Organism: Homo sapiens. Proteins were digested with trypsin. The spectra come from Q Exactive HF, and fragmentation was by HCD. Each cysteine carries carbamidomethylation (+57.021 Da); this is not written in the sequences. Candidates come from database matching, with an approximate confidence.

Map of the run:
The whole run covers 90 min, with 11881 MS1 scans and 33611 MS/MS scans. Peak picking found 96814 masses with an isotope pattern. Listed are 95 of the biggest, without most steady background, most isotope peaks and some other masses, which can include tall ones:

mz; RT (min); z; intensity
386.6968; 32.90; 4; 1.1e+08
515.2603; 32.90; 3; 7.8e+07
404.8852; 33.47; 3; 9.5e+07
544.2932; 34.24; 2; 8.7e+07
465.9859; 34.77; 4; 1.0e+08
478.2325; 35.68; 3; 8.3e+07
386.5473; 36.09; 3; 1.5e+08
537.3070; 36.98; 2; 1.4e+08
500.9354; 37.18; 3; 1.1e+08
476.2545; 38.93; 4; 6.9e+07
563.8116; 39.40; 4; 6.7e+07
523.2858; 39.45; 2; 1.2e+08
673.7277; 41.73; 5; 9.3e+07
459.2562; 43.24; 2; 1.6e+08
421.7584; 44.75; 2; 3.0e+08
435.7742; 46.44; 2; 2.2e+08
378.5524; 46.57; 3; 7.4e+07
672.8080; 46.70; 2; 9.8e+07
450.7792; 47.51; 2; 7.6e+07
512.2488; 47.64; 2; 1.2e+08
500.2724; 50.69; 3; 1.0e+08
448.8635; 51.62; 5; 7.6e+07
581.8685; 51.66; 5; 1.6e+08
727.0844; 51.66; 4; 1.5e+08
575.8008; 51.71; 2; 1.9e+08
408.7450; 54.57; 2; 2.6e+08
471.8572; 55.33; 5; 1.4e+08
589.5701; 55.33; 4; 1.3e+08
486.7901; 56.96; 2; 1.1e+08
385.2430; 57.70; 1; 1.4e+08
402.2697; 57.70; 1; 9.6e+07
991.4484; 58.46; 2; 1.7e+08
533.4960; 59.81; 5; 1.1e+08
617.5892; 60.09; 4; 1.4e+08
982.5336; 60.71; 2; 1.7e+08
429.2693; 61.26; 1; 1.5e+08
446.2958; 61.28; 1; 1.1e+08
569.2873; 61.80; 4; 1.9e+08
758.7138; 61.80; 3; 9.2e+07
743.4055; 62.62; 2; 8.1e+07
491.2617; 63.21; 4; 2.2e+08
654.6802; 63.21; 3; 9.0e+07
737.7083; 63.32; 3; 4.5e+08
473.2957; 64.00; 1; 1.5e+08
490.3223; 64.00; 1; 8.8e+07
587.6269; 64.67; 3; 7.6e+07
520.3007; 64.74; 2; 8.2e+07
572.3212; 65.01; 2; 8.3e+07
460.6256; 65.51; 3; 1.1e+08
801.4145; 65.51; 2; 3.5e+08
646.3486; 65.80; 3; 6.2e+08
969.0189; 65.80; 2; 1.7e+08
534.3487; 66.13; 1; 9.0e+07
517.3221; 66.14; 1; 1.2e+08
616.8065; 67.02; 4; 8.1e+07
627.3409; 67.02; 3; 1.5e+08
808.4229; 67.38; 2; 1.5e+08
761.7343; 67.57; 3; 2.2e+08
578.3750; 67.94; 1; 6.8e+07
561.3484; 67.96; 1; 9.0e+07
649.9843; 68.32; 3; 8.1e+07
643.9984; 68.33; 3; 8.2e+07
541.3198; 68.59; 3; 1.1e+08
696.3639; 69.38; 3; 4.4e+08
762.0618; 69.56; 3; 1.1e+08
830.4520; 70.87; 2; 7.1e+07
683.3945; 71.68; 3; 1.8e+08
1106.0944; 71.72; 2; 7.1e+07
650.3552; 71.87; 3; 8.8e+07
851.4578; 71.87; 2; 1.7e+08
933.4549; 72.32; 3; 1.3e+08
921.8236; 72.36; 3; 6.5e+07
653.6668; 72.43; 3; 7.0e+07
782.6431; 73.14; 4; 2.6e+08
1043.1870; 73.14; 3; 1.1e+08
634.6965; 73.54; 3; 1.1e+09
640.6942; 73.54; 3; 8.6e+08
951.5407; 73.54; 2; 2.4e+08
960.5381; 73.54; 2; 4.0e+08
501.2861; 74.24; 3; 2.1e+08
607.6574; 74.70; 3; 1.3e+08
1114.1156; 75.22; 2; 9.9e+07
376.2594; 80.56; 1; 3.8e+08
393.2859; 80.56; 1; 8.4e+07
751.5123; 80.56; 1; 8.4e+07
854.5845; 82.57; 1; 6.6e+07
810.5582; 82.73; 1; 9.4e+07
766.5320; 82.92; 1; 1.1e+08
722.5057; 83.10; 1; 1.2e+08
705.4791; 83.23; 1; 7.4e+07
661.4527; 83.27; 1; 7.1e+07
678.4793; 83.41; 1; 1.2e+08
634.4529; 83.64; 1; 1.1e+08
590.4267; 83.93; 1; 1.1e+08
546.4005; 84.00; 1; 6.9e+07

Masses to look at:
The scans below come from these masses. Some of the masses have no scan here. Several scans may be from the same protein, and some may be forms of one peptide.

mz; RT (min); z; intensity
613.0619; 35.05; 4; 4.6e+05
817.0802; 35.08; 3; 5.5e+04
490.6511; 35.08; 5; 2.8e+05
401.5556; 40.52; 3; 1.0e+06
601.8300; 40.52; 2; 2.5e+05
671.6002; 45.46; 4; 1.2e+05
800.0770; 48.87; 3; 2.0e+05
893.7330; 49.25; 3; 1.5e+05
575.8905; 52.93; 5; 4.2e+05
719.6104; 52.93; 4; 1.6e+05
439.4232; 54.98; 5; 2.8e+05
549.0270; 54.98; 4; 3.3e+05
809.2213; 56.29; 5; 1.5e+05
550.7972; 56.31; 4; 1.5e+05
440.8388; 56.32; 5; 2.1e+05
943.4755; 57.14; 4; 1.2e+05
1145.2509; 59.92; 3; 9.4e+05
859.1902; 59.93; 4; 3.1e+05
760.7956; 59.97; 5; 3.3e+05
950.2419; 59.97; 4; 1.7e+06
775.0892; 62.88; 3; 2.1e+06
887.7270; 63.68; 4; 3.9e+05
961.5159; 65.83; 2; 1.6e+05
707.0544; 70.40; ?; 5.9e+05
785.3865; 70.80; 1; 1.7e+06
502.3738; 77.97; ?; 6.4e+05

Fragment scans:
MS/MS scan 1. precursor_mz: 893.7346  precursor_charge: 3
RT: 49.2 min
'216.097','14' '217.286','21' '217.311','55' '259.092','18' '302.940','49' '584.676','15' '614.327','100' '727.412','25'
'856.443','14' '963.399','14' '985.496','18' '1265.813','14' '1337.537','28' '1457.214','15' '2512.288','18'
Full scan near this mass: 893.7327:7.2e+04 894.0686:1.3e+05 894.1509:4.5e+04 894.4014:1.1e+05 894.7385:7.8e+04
Proposed peptides:
  SQTTTERDSDTDVEEEELPVENR (90%)
From: Mediator of DNA damage checkpoint protein 1 (MDC1, Q14676)
Interpreted peaks:
'216.097','14'[b(2)] '217.286','21'[none] '217.311','55'[none] '259.092','18'[internal-EE] '302.940','49'[none] '584.676','15'[none] '614.327','100'[y(5)] '727.412','25'[y(6)]
'856.443','14'[y(7)] '963.399','14'[none] '985.496','18'[y(8)] '1265.813','14'[none] '1337.537','28'[b(12)] '1457.214','15'[none] '2512.288','18'[none]

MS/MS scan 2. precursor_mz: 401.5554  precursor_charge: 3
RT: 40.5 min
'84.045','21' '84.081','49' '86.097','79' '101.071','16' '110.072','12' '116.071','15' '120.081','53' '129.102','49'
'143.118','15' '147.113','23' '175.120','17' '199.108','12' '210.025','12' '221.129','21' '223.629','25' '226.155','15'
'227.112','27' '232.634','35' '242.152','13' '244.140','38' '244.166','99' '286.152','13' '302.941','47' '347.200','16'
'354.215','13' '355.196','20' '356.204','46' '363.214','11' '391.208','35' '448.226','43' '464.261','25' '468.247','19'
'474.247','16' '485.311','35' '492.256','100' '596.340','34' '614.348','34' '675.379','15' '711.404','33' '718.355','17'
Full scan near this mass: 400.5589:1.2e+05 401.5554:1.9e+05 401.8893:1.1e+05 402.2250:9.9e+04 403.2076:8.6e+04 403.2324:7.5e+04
Proposed peptides:
  SRFTPELQPK (99%)
From: Mediator of DNA damage checkpoint protein 1 (MDC1, Q14676)
Interpreted peaks:
'84.045','21'[imm. E-H2O] '84.081','49'[imm. K-NH3] '86.097','79'[imm. L/I] '101.071','16'[imm. Q] '110.072','12'[none] '116.071','15'[none] '120.081','53'[imm. F] '129.102','49'[y(1)-H2O]
'143.118','15'[none] '147.113','23'[y(1)] '175.120','17'[none] '199.108','12'[internal-TP] '210.025','12'[none] '221.129','21'[none] '223.629','25'[none] '226.155','15'[y(2)-H2O]
'227.112','27'[b(2)-NH3] '232.634','35'[none] '242.152','13'[none] '244.140','38'[b(2)] '244.166','99'[y(2)] '286.152','13'[b(5)-H2O^2+] '302.941','47'[none] '347.200','16'[y(6)-H2O^2+]
'354.215','13'[y(3)-H2O] '355.196','20'[y(3)-NH3] '356.204','46'[y(6)^2+] '363.214','11'[a(3)] '391.208','35'[b(3)] '448.226','43'[none] '464.261','25'[a(4)] '468.247','19'[internal-PELQ]
'474.247','16'[b(4)-H2O] '485.311','35'[y(4)] '492.256','100'[b(4)] '596.340','34'[y(5)-H2O] '614.348','34'[y(5)] '675.379','15'[none] '711.404','33'[y(6)] '718.355','17'[b(6)]

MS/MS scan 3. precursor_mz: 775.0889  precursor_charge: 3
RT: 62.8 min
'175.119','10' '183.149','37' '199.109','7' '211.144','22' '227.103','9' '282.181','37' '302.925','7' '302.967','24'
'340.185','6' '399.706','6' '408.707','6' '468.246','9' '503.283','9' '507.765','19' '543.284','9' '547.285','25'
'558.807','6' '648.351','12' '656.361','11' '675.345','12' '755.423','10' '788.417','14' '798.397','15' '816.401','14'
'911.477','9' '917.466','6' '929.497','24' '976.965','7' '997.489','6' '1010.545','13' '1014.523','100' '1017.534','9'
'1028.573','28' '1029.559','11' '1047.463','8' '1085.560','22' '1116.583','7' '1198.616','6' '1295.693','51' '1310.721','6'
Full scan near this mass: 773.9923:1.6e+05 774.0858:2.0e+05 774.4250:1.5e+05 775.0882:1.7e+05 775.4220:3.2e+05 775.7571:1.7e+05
Proposed peptides:
  SSVKTPESIVPIAPELQPSTSR (99%)
From: Mediator of DNA damage checkpoint protein 1 (MDC1, Q14676)
Interpreted peaks:
'175.119','10'[y(1)] '183.149','37'[internal-PI-CO] '199.109','7'[internal-TP] '211.144','22'[internal-PI] '227.103','9'[internal-PE] '282.181','37'[internal-PIA] '302.925','7'[none] '302.967','24'[none]
'340.185','6'[internal-PEL] '399.706','6'[b(8)-H2O^2+] '408.707','6'[b(8)^2+] '468.246','9'[internal-PELQ] '503.283','9'[b(5)] '507.765','19'[y(9)^2+] '543.284','9'[y(10)^2+] '547.285','25'[y(5)]
'558.807','6'[none] '648.351','12'[y(12)^2+] '656.361','11'[none] '675.345','12'[y(6)] '755.423','10'[none] '788.417','14'[y(7)] '798.397','15'[b(8)-H2O] '816.401','14'[b(8)]
'911.477','9'[b(9)-H2O] '917.466','6'[y(8)] '929.497','24'[b(9)] '976.965','7'[none] '997.489','6'[y(9)-NH3] '1010.545','13'[b(10)-H2O] '1014.523','100'[y(9)] '1017.534','9'[none]
'1028.573','28'[b(10)] '1029.559','11'[none] '1047.463','8'[none] '1085.560','22'[y(10)] '1116.583','7'[none] '1198.616','6'[none] '1295.693','51'[y(12)] '1310.721','6'[none]

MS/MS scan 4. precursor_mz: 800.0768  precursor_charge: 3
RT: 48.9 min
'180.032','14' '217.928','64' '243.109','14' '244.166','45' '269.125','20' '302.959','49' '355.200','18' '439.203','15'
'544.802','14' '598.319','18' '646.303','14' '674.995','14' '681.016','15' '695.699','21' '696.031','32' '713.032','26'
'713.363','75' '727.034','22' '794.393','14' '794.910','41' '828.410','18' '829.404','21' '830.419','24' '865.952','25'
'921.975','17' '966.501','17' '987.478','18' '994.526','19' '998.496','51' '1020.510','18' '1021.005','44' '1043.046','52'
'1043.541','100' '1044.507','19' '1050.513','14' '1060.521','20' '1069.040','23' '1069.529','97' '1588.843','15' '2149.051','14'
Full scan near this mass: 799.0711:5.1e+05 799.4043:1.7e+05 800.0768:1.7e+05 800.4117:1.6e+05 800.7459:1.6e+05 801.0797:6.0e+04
Proposed peptides:
  AAGNPGSLAAPIDHKPCSAPLEPK (90%)
From: Mediator of DNA damage checkpoint protein 1 (MDC1, Q14676)
Interpreted peaks:
'180.032','14'[none] '217.928','64'[none] '243.109','14'[internal-AGN] '244.166','45'[y(2)] '269.125','20'[internal-GNP] '302.959','49'[none] '355.200','18'[y(3)-H2O] '439.203','15'[none]
'544.802','14'[none] '598.319','18'[none] '646.303','14'[none] '674.995','14'[none] '681.016','15'[none] '695.699','21'[none] '696.031','32'[none] '713.032','26'[none]
'713.363','75'[none] '727.034','22'[none] '794.393','14'[p-NH3^3+] '794.910','41'[y(14)^2+] '828.410','18'[none] '829.404','21'[b(17)^2+] '830.419','24'[y(15)^2+] '865.952','25'[y(16)^2+]
'921.975','17'[none] '966.501','17'[none] '987.478','18'[none] '994.526','19'[y(19)^2+] '998.496','51'[y(9)] '1020.510','18'[none] '1021.005','44'[none] '1043.046','52'[y(20)^2+]
'1043.541','100'[y(20)^2+ isotope] '1044.507','19'[none] '1050.513','14'[none] '1060.521','20'[none] '1069.040','23'[b(22)-H2O^2+] '1069.529','97'[b(22)-NH3^2+] '1588.843','15'[y(14)] '2149.051','14'[none]

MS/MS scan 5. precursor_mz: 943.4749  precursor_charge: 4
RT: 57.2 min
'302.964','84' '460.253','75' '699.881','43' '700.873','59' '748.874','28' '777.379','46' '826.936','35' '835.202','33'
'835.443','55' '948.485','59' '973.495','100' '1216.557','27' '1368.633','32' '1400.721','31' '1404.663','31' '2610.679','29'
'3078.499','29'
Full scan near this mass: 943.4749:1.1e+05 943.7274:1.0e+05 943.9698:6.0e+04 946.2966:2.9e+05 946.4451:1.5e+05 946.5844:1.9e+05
Proposed peptides:
  TDRSSVKTPETVVPTAPELQASASTDQPVTSEPTSR as its M+1 isotope (60%)
From: Mediator of DNA damage checkpoint protein 1 (MDC1, Q14676), if the peptide is right
Interpreted peaks:
'302.964','84'[none] '460.253','75'[y(4)] '699.881','43'[none] '700.873','59'[b(13)^2+] '748.874','28'[none] '777.379','46'[y(7)] '826.936','35'[b(16)-NH3^2+] '835.202','33'[none]
'835.443','55'[b(16)^2+] '948.485','59'[b(18)^2+] '973.495','100'[y(9)] '1216.557','27'[none] '1368.633','32'[none] '1400.721','31'[b(13)] '1404.663','31'[y(13)] '2610.679','29'[none]
'3078.499','29'[none]

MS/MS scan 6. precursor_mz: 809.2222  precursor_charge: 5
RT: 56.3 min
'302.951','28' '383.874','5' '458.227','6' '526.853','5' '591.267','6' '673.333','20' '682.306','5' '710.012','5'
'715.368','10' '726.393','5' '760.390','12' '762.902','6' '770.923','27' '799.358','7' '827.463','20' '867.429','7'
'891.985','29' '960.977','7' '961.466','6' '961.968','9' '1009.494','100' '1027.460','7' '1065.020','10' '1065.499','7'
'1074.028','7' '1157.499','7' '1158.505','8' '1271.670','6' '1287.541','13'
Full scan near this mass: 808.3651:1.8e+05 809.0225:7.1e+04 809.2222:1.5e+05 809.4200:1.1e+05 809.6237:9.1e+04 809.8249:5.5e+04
Proposed peptides:
  SRSSVKTPETVVPTALELQPSTSTDRPVTSEPTSQATR as its M+1 isotope (60%)
From: Mediator of DNA damage checkpoint protein 1 (MDC1, Q14676), if the peptide is right
Interpreted peaks:
'302.951','28'[none] '383.874','5'[none] '458.227','6'[none] '526.853','5'[none] '591.267','6'[none] '673.333','20'[y(19)^3+] '682.306','5'[none] '710.012','5'[none]
'715.368','10'[y(13)^2+] '726.393','5'[b(14)-H2O^2+] '760.390','12'[y(7)] '762.902','6'[none] '770.923','27'[b(15)^2+] '799.358','7'[none] '827.463','20'[b(16)^2+] '867.429','7'[none]
'891.985','29'[b(17)^2+] '960.977','7'[y(18)^2+] '961.466','6'[none] '961.968','9'[none] '1009.494','100'[y(19)^2+] '1027.460','7'[none] '1065.020','10'[y(20)-NH3^2+] '1065.499','7'[none]
'1074.028','7'[none] '1157.499','7'[none] '1158.505','8'[none] '1271.670','6'[none] '1287.541','13'[none]

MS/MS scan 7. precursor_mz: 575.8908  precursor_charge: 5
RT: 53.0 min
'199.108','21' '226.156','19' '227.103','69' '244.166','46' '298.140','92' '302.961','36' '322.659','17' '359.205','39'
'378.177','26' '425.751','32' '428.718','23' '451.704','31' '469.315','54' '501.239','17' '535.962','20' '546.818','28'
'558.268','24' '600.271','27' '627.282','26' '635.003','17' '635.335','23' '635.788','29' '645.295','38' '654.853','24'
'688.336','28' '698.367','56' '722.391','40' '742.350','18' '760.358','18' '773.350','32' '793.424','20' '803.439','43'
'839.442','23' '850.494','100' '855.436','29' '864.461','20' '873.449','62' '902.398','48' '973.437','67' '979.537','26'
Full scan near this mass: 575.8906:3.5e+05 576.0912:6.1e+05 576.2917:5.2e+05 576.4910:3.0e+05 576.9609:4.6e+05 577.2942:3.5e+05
Proposed peptides:
  TRQDGSQEAPEAPLSSELEPFHPKPK (99%)
From: Mediator of DNA damage checkpoint protein 1 (MDC1, Q14676)
Interpreted peaks:
'199.108','21'[internal-PE-CO] '226.156','19'[y(2)-H2O] '227.103','69'[internal-PE] '244.166','46'[y(2)] '298.140','92'[internal-EAP] '302.961','36'[none] '322.659','17'[none] '359.205','39'[none]
'378.177','26'[b(7)-H2O^2+] '425.751','32'[y(7)^2+] '428.718','23'[none] '451.704','31'[b(8)^2+] '469.315','54'[y(4)] '501.239','17'[b(4)] '535.962','20'[y(14)^3+] '546.818','28'[y(9)^2+]
'558.268','24'[b(5)] '600.271','27'[b(11)^2+] '627.282','26'[b(6)-H2O] '635.003','17'[y(17)^3+] '635.335','23'[y(17)^3+ isotope] '635.788','29'[b(12)^2+] '645.295','38'[b(6)] '654.853','24'[y(11)^2+]
'688.336','28'[none] '698.367','56'[y(12)^2+] '722.391','40'[none] '742.350','18'[none] '760.358','18'[none] '773.350','32'[b(7)] '793.424','20'[none] '803.439','43'[y(14)^2+]
'839.442','23'[none] '850.494','100'[y(7)] '855.436','29'[none] '864.461','20'[none] '873.449','62'[none] '902.398','48'[b(8)] '973.437','67'[b(9)] '979.537','26'[y(8)]

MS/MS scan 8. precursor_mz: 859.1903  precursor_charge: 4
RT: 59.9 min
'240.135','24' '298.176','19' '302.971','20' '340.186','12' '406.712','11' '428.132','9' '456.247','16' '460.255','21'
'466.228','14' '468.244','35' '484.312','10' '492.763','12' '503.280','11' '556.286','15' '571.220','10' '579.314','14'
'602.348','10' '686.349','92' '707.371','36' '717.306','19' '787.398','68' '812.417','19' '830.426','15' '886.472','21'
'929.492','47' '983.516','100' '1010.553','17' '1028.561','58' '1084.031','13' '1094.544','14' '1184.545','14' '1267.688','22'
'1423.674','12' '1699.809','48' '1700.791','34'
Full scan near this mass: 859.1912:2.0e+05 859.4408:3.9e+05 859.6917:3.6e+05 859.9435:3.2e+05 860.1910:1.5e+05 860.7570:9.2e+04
Proposed peptides:
  SSVKTPETVVPAAPELQPSTSTDQPVTPEPTSR (90%)
From: Mediator of DNA damage checkpoint protein 1 (MDC1, Q14676)
Interpreted peaks:
'240.135','24'[internal-PAA] '298.176','19'[internal-PVT] '302.971','20'[none] '340.186','12'[internal-PEL] '406.712','11'[b(8)-H2O^2+] '428.132','9'[none] '456.247','16'[b(9)-H2O^2+] '460.255','21'[y(4)]
'466.228','14'[internal-PAAPE] '468.244','35'[internal-PELQ] '484.312','10'[none] '492.763','12'[none] '503.280','11'[b(5)] '556.286','15'[y(10)^2+] '571.220','10'[none] '579.314','14'[internal-PAAPEL]
'602.348','10'[none] '686.349','92'[y(6)] '707.371','36'[none] '717.306','19'[none] '787.398','68'[y(7)] '812.417','19'[b(8)-H2O] '830.426','15'[b(8)] '886.472','21'[y(8)]
'929.492','47'[b(9)] '983.516','100'[y(9)] '1010.553','17'[b(20)^2+] '1028.561','58'[b(10)] '1084.031','13'[y(20)^2+] '1094.544','14'[y(10)-NH3] '1184.545','14'[none] '1267.688','22'[b(13)]
'1423.674','12'[none] '1699.809','48'[y(16)] '1700.791','34'[none]

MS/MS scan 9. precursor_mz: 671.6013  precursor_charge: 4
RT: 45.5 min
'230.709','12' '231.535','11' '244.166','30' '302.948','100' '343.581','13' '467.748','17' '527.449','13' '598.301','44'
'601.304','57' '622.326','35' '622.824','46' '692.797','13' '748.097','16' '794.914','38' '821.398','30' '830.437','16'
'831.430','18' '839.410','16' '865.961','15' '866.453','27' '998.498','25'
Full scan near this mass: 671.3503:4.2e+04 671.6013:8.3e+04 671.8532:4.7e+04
Proposed peptides:
  QRAAGNPGSLAAPIDHKPCSAPLEPK as its M+1 isotope (90%)
From: Mediator of DNA damage checkpoint protein 1 (MDC1, Q14676)
Interpreted peaks:
'230.709','12'[none] '231.535','11'[none] '244.166','30'[y(2)] '302.948','100'[none] '343.581','13'[none] '467.748','17'[b(10)-H2O^2+] '527.449','13'[none] '598.301','44'[b(6)]
'601.304','57'[none] '622.326','35'[none] '622.824','46'[none] '692.797','13'[none] '748.097','16'[none] '794.914','38'[y(14)^2+] '821.398','30'[b(9)-H2O] '830.437','16'[y(15)^2+]
'831.430','18'[none] '839.410','16'[b(9)] '865.961','15'[y(16)^2+] '866.453','27'[none] '998.498','25'[y(9)]

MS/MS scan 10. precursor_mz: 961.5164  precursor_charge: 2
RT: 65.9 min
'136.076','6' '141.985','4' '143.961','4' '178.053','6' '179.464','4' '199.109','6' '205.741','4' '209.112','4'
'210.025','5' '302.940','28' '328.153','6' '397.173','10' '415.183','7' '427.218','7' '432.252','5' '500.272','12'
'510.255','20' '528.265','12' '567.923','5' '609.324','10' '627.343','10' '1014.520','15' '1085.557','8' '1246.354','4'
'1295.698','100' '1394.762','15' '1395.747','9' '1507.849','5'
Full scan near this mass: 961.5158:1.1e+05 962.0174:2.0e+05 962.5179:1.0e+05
Relative to scan 3, this peptide measures about 401.23 Da lighter. Shared peaks include scan 3's y(9), y(10) and y(12). Shifted by that mass: scan 3's b(8) to 415.18 (b(4) here), b(9) to 528.27 (b(5) here), b(10) to 627.34 (b(6) here).
Proposed peptides:
  TPESIVPIAPELQPSTSR (90%)
From: Mediator of DNA damage checkpoint protein 1 (MDC1, Q14676)
Interpreted peaks:
'136.076','6'[none] '141.985','4'[none] '143.961','4'[none] '178.053','6'[none] '179.464','4'[none] '199.109','6'[b(2)] '205.741','4'[none] '209.112','4'[none]
'210.025','5'[none] '302.940','28'[none] '328.153','6'[b(3)] '397.173','10'[b(4)-H2O] '415.183','7'[b(4)] '427.218','7'[internal-PESI] '432.252','5'[none] '500.272','12'[a(5)]
'510.255','20'[b(5)-H2O] '528.265','12'[b(5)] '567.923','5'[none] '609.324','10'[b(6)-H2O] '627.343','10'[b(6)] '1014.520','15'[y(9)] '1085.557','8'[y(10)] '1246.354','4'[none]
'1295.698','100'[y(12)] '1394.762','15'[y(13)] '1395.747','9'[none] '1507.849','5'[y(14)]

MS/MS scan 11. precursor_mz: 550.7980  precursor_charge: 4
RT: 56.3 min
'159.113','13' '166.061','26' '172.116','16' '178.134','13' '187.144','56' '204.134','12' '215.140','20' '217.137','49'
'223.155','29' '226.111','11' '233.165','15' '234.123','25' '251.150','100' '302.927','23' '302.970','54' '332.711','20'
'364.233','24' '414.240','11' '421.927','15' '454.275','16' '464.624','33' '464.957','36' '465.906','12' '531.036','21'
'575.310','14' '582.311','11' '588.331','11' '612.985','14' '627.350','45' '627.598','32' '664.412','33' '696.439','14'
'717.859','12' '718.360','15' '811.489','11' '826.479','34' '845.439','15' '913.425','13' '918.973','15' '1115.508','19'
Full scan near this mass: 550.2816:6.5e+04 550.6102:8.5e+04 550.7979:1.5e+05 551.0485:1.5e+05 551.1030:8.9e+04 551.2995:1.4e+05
Proposed peptides:
  LHIFSGAHGPEKDFPLHLGK (90%)
From: Mediator of DNA damage checkpoint protein 1 (MDC1, Q14676)
Interpreted peaks:
'159.113','13'[y(3)^2+] '166.061','26'[none] '172.116','16'[none] '178.134','13'[none] '187.144','56'[none] '204.134','12'[y(2)] '215.140','20'[none] '217.137','49'[none]
'223.155','29'[a(2)] '226.111','11'[none] '233.165','15'[none] '234.123','25'[none] '251.150','100'[b(2)] '302.927','23'[none] '302.970','54'[none] '332.711','20'[y(6)^2+]
'364.233','24'[b(3)] '414.240','11'[none] '421.927','15'[none] '454.275','16'[y(4)] '464.624','33'[none] '464.957','36'[none] '465.906','12'[none] '531.036','21'[none]
'575.310','14'[none] '582.311','11'[none] '588.331','11'[none] '612.985','14'[y(17)^3+] '627.350','45'[none] '627.598','32'[none] '664.412','33'[y(6)] '696.439','14'[none]
'717.859','12'[none] '718.360','15'[none] '811.489','11'[y(7)] '826.479','34'[none] '845.439','15'[y(16)^2+] '913.425','13'[none] '918.973','15'[y(17)^2+] '1115.508','19'[none]

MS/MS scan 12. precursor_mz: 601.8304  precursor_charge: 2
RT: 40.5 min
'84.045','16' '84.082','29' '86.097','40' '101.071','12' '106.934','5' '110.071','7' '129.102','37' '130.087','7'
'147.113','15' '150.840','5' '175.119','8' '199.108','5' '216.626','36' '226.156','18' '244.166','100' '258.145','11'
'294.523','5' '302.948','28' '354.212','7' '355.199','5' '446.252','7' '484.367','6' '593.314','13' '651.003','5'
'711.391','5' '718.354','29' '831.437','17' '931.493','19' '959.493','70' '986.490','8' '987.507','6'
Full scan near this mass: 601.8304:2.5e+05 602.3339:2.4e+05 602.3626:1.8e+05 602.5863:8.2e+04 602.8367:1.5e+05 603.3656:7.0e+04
Same neutral mass as scan 2, in a different charge state and at about the same time. Recurring here: scan 2's b(6), y(1) and y(2).
Proposed peptides:
  SRFTPELQPK (99%)
From: Mediator of DNA damage checkpoint protein 1 (MDC1, Q14676)
Interpreted peaks:
'84.045','16'[imm. E-H2O] '84.082','29'[imm. K-NH3] '86.097','40'[imm. L/I] '101.071','12'[imm. Q] '106.934','5'[none] '110.071','7'[none] '129.102','37'[y(1)-H2O] '130.087','7'[y(1)-NH3]
'147.113','15'[y(1)] '150.840','5'[none] '175.119','8'[none] '199.108','5'[internal-TP] '216.626','36'[none] '226.156','18'[y(2)-H2O] '244.166','100'[y(2)] '258.145','11'[none]
'294.523','5'[none] '302.948','28'[none] '354.212','7'[y(3)-H2O] '355.199','5'[y(3)-NH3] '446.252','7'[none] '484.367','6'[none] '593.314','13'[p-NH3^2+] '651.003','5'[none]
'711.391','5'[none] '718.354','29'[b(6)] '831.437','17'[b(7)] '931.493','19'[none] '959.493','70'[b(8)] '986.490','8'[none] '987.507','6'[none]

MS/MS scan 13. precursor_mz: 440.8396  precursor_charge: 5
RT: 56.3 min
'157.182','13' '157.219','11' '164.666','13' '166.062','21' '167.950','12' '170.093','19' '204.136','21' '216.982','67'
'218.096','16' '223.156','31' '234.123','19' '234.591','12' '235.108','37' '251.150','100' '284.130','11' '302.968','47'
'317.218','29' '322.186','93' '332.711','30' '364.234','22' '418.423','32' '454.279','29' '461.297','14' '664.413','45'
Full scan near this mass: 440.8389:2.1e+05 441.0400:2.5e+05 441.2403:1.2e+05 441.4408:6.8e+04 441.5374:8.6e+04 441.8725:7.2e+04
Same neutral mass as scan 11, at another charge and at about the same time. Shared peaks include that scan's b(2), b(3), y(2), y(4), y(6) and y(6)^2+.
Proposed peptides:
  LHIFSGAHGPEKDFPLHLGK (90%)
From: Mediator of DNA damage checkpoint protein 1 (MDC1, Q14676)
Interpreted peaks:
'157.182','13'[none] '157.219','11'[none] '164.666','13'[none] '166.062','21'[none] '167.950','12'[none] '170.093','19'[none] '204.136','21'[y(2)] '216.982','67'[none]
'218.096','16'[none] '223.156','31'[a(2)] '234.123','19'[none] '234.591','12'[none] '235.108','37'[internal-FS] '251.150','100'[b(2)] '284.130','11'[none] '302.968','47'[none]
'317.218','29'[y(3)] '322.186','93'[none] '332.711','30'[y(6)^2+] '364.234','22'[b(3)] '418.423','32'[none] '454.279','29'[y(4)] '461.297','14'[none] '664.413','45'[y(6)]

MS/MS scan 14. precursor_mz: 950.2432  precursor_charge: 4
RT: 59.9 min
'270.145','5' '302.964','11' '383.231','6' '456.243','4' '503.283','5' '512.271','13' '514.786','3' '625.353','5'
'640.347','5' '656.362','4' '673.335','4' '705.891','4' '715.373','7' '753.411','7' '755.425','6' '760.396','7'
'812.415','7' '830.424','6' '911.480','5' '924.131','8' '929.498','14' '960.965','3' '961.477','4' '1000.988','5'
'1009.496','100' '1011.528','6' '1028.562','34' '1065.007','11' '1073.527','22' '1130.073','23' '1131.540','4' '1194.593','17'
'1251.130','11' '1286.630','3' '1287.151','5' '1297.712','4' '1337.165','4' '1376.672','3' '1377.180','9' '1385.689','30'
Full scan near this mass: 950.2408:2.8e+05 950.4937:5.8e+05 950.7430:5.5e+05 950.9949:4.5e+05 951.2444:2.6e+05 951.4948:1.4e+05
Proposed peptides:
  SSVKTPETVVPTALELQPSTSTDRPVTSEPTSQATR (90%)
From: Mediator of DNA damage checkpoint protein 1 (MDC1, Q14676)
Interpreted peaks:
'270.145','5'[internal-PTA] '302.964','11'[none] '383.231','6'[internal-PTAL] '456.243','4'[b(9)-H2O^2+] '503.283','5'[b(5)] '512.271','13'[internal-PTALE] '514.786','3'[b(10)^2+] '625.353','5'[internal-PTALEL]
'640.347','5'[b(13)-H2O^2+] '656.362','4'[none] '673.335','4'[y(19)^3+] '705.891','4'[b(14)^2+] '715.373','7'[y(13)^2+] '753.411','7'[none] '755.425','6'[none] '760.396','7'[y(7)]
'812.415','7'[b(8)-H2O] '830.424','6'[b(8)] '911.480','5'[b(9)-H2O] '924.131','8'[y(26)^3+] '929.498','14'[b(9)] '960.965','3'[y(18)^2+] '961.477','4'[none] '1000.988','5'[y(19)-NH3^2+]
'1009.496','100'[y(19)^2+] '1011.528','6'[b(10)-NH3] '1028.562','34'[b(10)] '1065.007','11'[y(20)-NH3^2+] '1073.527','22'[y(20)^2+] '1130.073','23'[y(21)^2+] '1131.540','4'[none] '1194.593','17'[y(22)^2+]
'1251.130','11'[y(23)^2+] '1286.630','3'[y(24)^2+] '1287.151','5'[none] '1297.712','4'[b(13)] '1337.165','4'[y(25)^2+] '1376.672','3'[y(26)-H2O^2+] '1377.180','9'[y(26)-NH3^2+] '1385.689','30'[y(26)^2+]

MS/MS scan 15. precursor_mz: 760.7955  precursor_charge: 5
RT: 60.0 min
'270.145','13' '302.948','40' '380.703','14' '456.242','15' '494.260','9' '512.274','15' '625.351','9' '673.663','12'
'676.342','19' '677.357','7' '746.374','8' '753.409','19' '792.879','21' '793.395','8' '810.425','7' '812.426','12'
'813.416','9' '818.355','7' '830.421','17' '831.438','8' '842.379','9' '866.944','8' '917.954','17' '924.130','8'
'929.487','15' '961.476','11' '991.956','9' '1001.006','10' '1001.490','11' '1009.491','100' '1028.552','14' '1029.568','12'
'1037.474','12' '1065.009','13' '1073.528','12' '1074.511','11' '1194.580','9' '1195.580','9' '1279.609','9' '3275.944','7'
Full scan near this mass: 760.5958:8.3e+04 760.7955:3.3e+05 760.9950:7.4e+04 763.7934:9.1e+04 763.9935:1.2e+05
Proposed peptides:
  SSVKTPETVVPTALELQPSTSTDRPVTSEPTSQATR as its M+2 isotope (60%)
From: Mediator of DNA damage checkpoint protein 1 (MDC1, Q14676), if the peptide is right
Interpreted peaks:
'270.145','13'[internal-PTA] '302.948','40'[none] '380.703','14'[y(7)^2+] '456.242','15'[b(9)-H2O^2+] '494.260','9'[none] '512.274','15'[none] '625.351','9'[internal-PTALEL] '673.663','12'[none]
'676.342','19'[none] '677.357','7'[none] '746.374','8'[none] '753.409','19'[none] '792.879','21'[none] '793.395','8'[none] '810.425','7'[none] '812.426','12'[b(8)-H2O]
'813.416','9'[none] '818.355','7'[none] '830.421','17'[b(8)] '831.438','8'[none] '842.379','9'[none] '866.944','8'[y(16)^2+] '917.954','17'[none] '924.130','8'[y(26)^3+]
'929.487','15'[b(9)] '961.476','11'[none] '991.956','9'[none] '1001.006','10'[none] '1001.490','11'[none] '1009.491','100'[y(19)^2+] '1028.552','14'[b(10)] '1029.568','12'[none]
'1037.474','12'[none] '1065.009','13'[y(20)-NH3^2+] '1073.528','12'[y(20)^2+] '1074.511','11'[none] '1194.580','9'[y(22)^2+] '1195.580','9'[none] '1279.609','9'[none] '3275.944','7'[none]

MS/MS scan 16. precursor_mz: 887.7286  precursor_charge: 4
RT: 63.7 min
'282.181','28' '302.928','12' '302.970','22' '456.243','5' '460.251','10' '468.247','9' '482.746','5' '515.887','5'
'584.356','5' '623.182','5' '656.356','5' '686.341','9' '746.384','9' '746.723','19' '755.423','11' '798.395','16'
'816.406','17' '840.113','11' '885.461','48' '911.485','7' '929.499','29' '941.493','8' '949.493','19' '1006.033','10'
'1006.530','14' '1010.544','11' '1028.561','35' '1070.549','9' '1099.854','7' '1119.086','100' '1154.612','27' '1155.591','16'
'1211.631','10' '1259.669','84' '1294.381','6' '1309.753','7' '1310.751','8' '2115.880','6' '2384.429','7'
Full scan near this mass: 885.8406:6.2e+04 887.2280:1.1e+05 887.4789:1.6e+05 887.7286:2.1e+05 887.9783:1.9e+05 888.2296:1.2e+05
Proposed peptides:
  SSVKTPESIVPIAPELQPSTSRNQLVTPEPTSR as its M+2 isotope (90%)
From: Mediator of DNA damage checkpoint protein 1 (MDC1, Q14676)
Interpreted peaks:
'282.181','28'[internal-PIA] '302.928','12'[none] '302.970','22'[none] '456.243','5'[b(9)-H2O^2+] '460.251','10'[y(4)] '468.247','9'[internal-PELQ] '482.746','5'[none] '515.887','5'[none]
'584.356','5'[none] '623.182','5'[none] '656.356','5'[none] '686.341','9'[y(6)] '746.384','9'[y(20)^3+] '746.723','19'[y(20)^3+ isotope] '755.423','11'[none] '798.395','16'[b(8)-H2O]
'816.406','17'[b(8)] '840.113','11'[y(23)^3+] '885.461','48'[y(16)^2+] '911.485','7'[b(9)-H2O] '929.499','29'[b(9)] '941.493','8'[none] '949.493','19'[y(17)^2+] '1006.033','10'[y(18)^2+]
'1006.530','14'[y(18)^2+ isotope] '1010.544','11'[b(10)-H2O] '1028.561','35'[b(10)] '1070.549','9'[y(19)^2+] '1099.854','7'[none] '1119.086','100'[y(20)^2+] '1154.612','27'[y(21)^2+] '1155.591','16'[none]
'1211.631','10'[none] '1259.669','84'[y(23)^2+] '1294.381','6'[none] '1309.753','7'[b(13)] '1310.751','8'[b(13) isotope] '2115.880','6'[none] '2384.429','7'[none]

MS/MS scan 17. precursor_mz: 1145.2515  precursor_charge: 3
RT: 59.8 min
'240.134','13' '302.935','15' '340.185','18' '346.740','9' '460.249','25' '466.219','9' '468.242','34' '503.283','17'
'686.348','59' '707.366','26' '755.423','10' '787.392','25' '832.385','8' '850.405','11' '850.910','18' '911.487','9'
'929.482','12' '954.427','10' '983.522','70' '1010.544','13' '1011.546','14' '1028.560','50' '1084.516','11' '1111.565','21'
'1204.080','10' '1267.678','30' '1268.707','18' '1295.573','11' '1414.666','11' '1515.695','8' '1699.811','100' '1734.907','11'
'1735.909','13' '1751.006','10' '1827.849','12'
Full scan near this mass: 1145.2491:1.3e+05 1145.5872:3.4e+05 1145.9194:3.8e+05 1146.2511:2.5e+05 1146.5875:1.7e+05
The same neutral mass as scan 8, in a different charge state and at about the same time. Recurring here: scan 8's b(10), b(13), b(20)^2+, y(4), y(6), y(7), y(9) and y(16).
Proposed peptides:
  SSVKTPETVVPAAPELQPSTSTDQPVTPEPTSR (90%)
From: Mediator of DNA damage checkpoint protein 1 (MDC1, Q14676)
Interpreted peaks:
'240.134','13'[internal-PAA] '302.935','15'[none] '340.185','18'[internal-PEL] '346.740','9'[none] '460.249','25'[y(4)] '466.219','9'[none] '468.242','34'[internal-PELQ] '503.283','17'[b(5)]
'686.348','59'[y(6)] '707.366','26'[none] '755.423','10'[none] '787.392','25'[y(7)] '832.385','8'[none] '850.405','11'[y(16)^2+] '850.910','18'[y(16)^2+ isotope] '911.487','9'[b(9)-H2O]
'929.482','12'[b(9)] '954.427','10'[none] '983.522','70'[y(9)] '1010.544','13'[b(20)^2+] '1011.546','14'[b(10)-NH3] '1028.560','50'[b(10)] '1084.516','11'[none] '1111.565','21'[y(10)]
'1204.080','10'[none] '1267.678','30'[b(13)] '1268.707','18'[none] '1295.573','11'[none] '1414.666','11'[y(13)] '1515.695','8'[y(14)] '1699.811','100'[y(16)] '1734.907','11'[b(17)]
'1735.909','13'[b(17) isotope] '1751.006','10'[none] '1827.849','12'[y(17)]

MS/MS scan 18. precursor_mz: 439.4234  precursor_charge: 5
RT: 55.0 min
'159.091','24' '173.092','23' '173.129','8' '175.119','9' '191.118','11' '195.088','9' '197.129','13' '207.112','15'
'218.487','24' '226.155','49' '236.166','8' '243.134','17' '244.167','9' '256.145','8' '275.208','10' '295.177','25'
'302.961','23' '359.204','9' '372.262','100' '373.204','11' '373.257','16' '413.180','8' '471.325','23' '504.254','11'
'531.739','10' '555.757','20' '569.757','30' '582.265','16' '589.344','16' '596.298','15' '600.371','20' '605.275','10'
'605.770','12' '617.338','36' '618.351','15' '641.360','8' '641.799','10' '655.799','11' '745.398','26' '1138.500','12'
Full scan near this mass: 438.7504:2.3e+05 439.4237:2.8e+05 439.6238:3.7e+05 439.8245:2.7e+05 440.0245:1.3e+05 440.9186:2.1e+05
Proposed peptides:
  TAAYGHFGRDSFPWEVPKK (99%)
From: S-adenosylmethionine synthase isoform type-2 (MAT2A, P31153)
Interpreted peaks:
'159.091','24'[imm. W] '173.092','23'[b(2)] '173.129','8'[none] '175.119','9'[none] '191.118','11'[none] '195.088','9'[none] '197.129','13'[none] '207.112','15'[none]
'218.487','24'[none] '226.155','49'[none] '236.166','8'[y(4)^2+] '243.134','17'[none] '244.167','9'[none] '256.145','8'[none] '275.208','10'[y(2)] '295.177','25'[y(7)^3+]
'302.961','23'[none] '359.204','9'[none] '372.262','100'[y(3)] '373.204','11'[y(9)^3+] '373.257','16'[none] '413.180','8'[internal-PWE] '471.325','23'[y(4)] '504.254','11'[none]
'531.739','10'[none] '555.757','20'[none] '569.757','30'[none] '582.265','16'[b(11)^2+] '589.344','16'[none] '596.298','15'[y(15)^3+] '600.371','20'[y(5)] '605.275','10'[none]
'605.770','12'[none] '617.338','36'[none] '618.351','15'[none] '641.360','8'[none] '641.799','10'[none] '655.799','11'[b(12)^2+] '745.398','26'[none] '1138.500','12'[none]

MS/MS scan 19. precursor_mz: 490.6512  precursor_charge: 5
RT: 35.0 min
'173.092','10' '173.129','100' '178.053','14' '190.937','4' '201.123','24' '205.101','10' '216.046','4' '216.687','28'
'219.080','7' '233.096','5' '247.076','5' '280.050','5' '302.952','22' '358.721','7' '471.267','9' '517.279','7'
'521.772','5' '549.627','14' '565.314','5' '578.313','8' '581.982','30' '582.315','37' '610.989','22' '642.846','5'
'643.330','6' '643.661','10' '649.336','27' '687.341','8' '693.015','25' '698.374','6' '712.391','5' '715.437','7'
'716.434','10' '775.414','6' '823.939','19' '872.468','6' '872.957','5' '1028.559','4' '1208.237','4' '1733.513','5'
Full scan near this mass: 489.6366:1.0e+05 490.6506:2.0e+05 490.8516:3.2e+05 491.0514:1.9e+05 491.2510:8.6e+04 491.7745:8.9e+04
Proposed peptides:
  SLATMDSPPHQKQPQRGEVSQK (90%)
From: Mediator of DNA damage checkpoint protein 1 (MDC1, Q14676)
Interpreted peaks:
'173.092','10'[y(3)-NH3^2+] '173.129','100'[a(2)] '178.053','14'[none] '190.937','4'[none] '201.123','24'[b(2)] '205.101','10'[internal-TM-CO] '216.046','4'[none] '216.687','28'[none]
'219.080','7'[internal-MD-CO] '233.096','5'[internal-TM] '247.076','5'[internal-MD] '280.050','5'[none] '302.952','22'[none] '358.721','7'[none] '471.267','9'[none] '517.279','7'[y(13)^3+]
'521.772','5'[none] '549.627','14'[y(14)^3+] '565.314','5'[none] '578.313','8'[none] '581.982','30'[y(15)^3+] '582.315','37'[y(15)^3+ isotope] '610.989','22'[y(16)^3+] '642.846','5'[y(11)^2+]
'643.330','6'[none] '643.661','10'[none] '649.336','27'[y(17)^3+] '687.341','8'[none] '693.015','25'[y(18)^3+] '698.374','6'[y(12)-NH3^2+] '712.391','5'[none] '715.437','7'[none]
'716.434','10'[none] '775.414','6'[y(13)^2+] '823.939','19'[y(14)^2+] '872.468','6'[y(15)^2+] '872.957','5'[none] '1028.559','4'[y(9)] '1208.237','4'[none] '1733.513','5'[none]

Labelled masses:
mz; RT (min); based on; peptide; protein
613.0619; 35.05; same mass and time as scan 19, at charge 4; SLATMDSPPHQKQPQRGEVSQK; MDC1
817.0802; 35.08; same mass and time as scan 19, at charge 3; SLATMDSPPHQKQPQRGEVSQK; MDC1
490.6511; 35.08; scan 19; SLATMDSPPHQKQPQRGEVSQK; MDC1
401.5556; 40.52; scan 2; SRFTPELQPK; MDC1
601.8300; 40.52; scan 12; SRFTPELQPK; MDC1
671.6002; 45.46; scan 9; QRAAGNPGSLAAPIDHKPCSAPLEPK as its M+1 isotope; MDC1
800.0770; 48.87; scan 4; AAGNPGSLAAPIDHKPCSAPLEPK; MDC1
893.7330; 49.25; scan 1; SQTTTERDSDTDVEEEELPVENR; MDC1
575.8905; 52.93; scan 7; TRQDGSQEAPEAPLSSELEPFHPKPK; MDC1
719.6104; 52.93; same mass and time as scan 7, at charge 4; TRQDGSQEAPEAPLSSELEPFHPKPK; MDC1
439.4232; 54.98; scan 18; TAAYGHFGRDSFPWEVPKK; MAT2A
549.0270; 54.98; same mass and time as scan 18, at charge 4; TAAYGHFGRDSFPWEVPKK; MAT2A
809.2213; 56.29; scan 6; SRSSVKTPETVVPTALELQPSTSTDRPVTSEPTSQATR as its M+1 isotope (uncertain); MDC1, if the peptide is right
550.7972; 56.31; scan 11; LHIFSGAHGPEKDFPLHLGK; MDC1
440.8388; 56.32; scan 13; LHIFSGAHGPEKDFPLHLGK; MDC1
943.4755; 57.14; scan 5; TDRSSVKTPETVVPTAPELQASASTDQPVTSEPTSR as its M+1 isotope (uncertain); MDC1, if the peptide is right
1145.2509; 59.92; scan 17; SSVKTPETVVPAAPELQPSTSTDQPVTPEPTSR; MDC1
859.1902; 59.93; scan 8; SSVKTPETVVPAAPELQPSTSTDQPVTPEPTSR; MDC1
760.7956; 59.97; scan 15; SSVKTPETVVPTALELQPSTSTDRPVTSEPTSQATR as its M+2 isotope (uncertain); MDC1, if the peptide is right
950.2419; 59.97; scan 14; SSVKTPETVVPTALELQPSTSTDRPVTSEPTSQATR; MDC1
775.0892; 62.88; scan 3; SSVKTPESIVPIAPELQPSTSR; MDC1
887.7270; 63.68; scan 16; SSVKTPESIVPIAPELQPSTSRNQLVTPEPTSR as its M+2 isotope; MDC1
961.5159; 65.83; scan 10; TPESIVPIAPELQPSTSR; MDC1
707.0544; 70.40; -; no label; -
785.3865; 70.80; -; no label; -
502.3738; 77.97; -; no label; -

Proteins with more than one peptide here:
- Scans 1, 2, 3, 4, 7, 8, 9, 10, 11, 12, 13, 14, 16, 17 and 19: 12 peptides of Mediator of DNA damage checkpoint protein 1 (MDC1, Q14676). These scans cover residues 34-53, 445-467, 1081-1106, 1194-1229, 1522-1554, 1563-1595, 1724-1749, 1797-1806 and 1814-1835 of its 2089 residues. Scans 5, 6 and 15 may belong here too.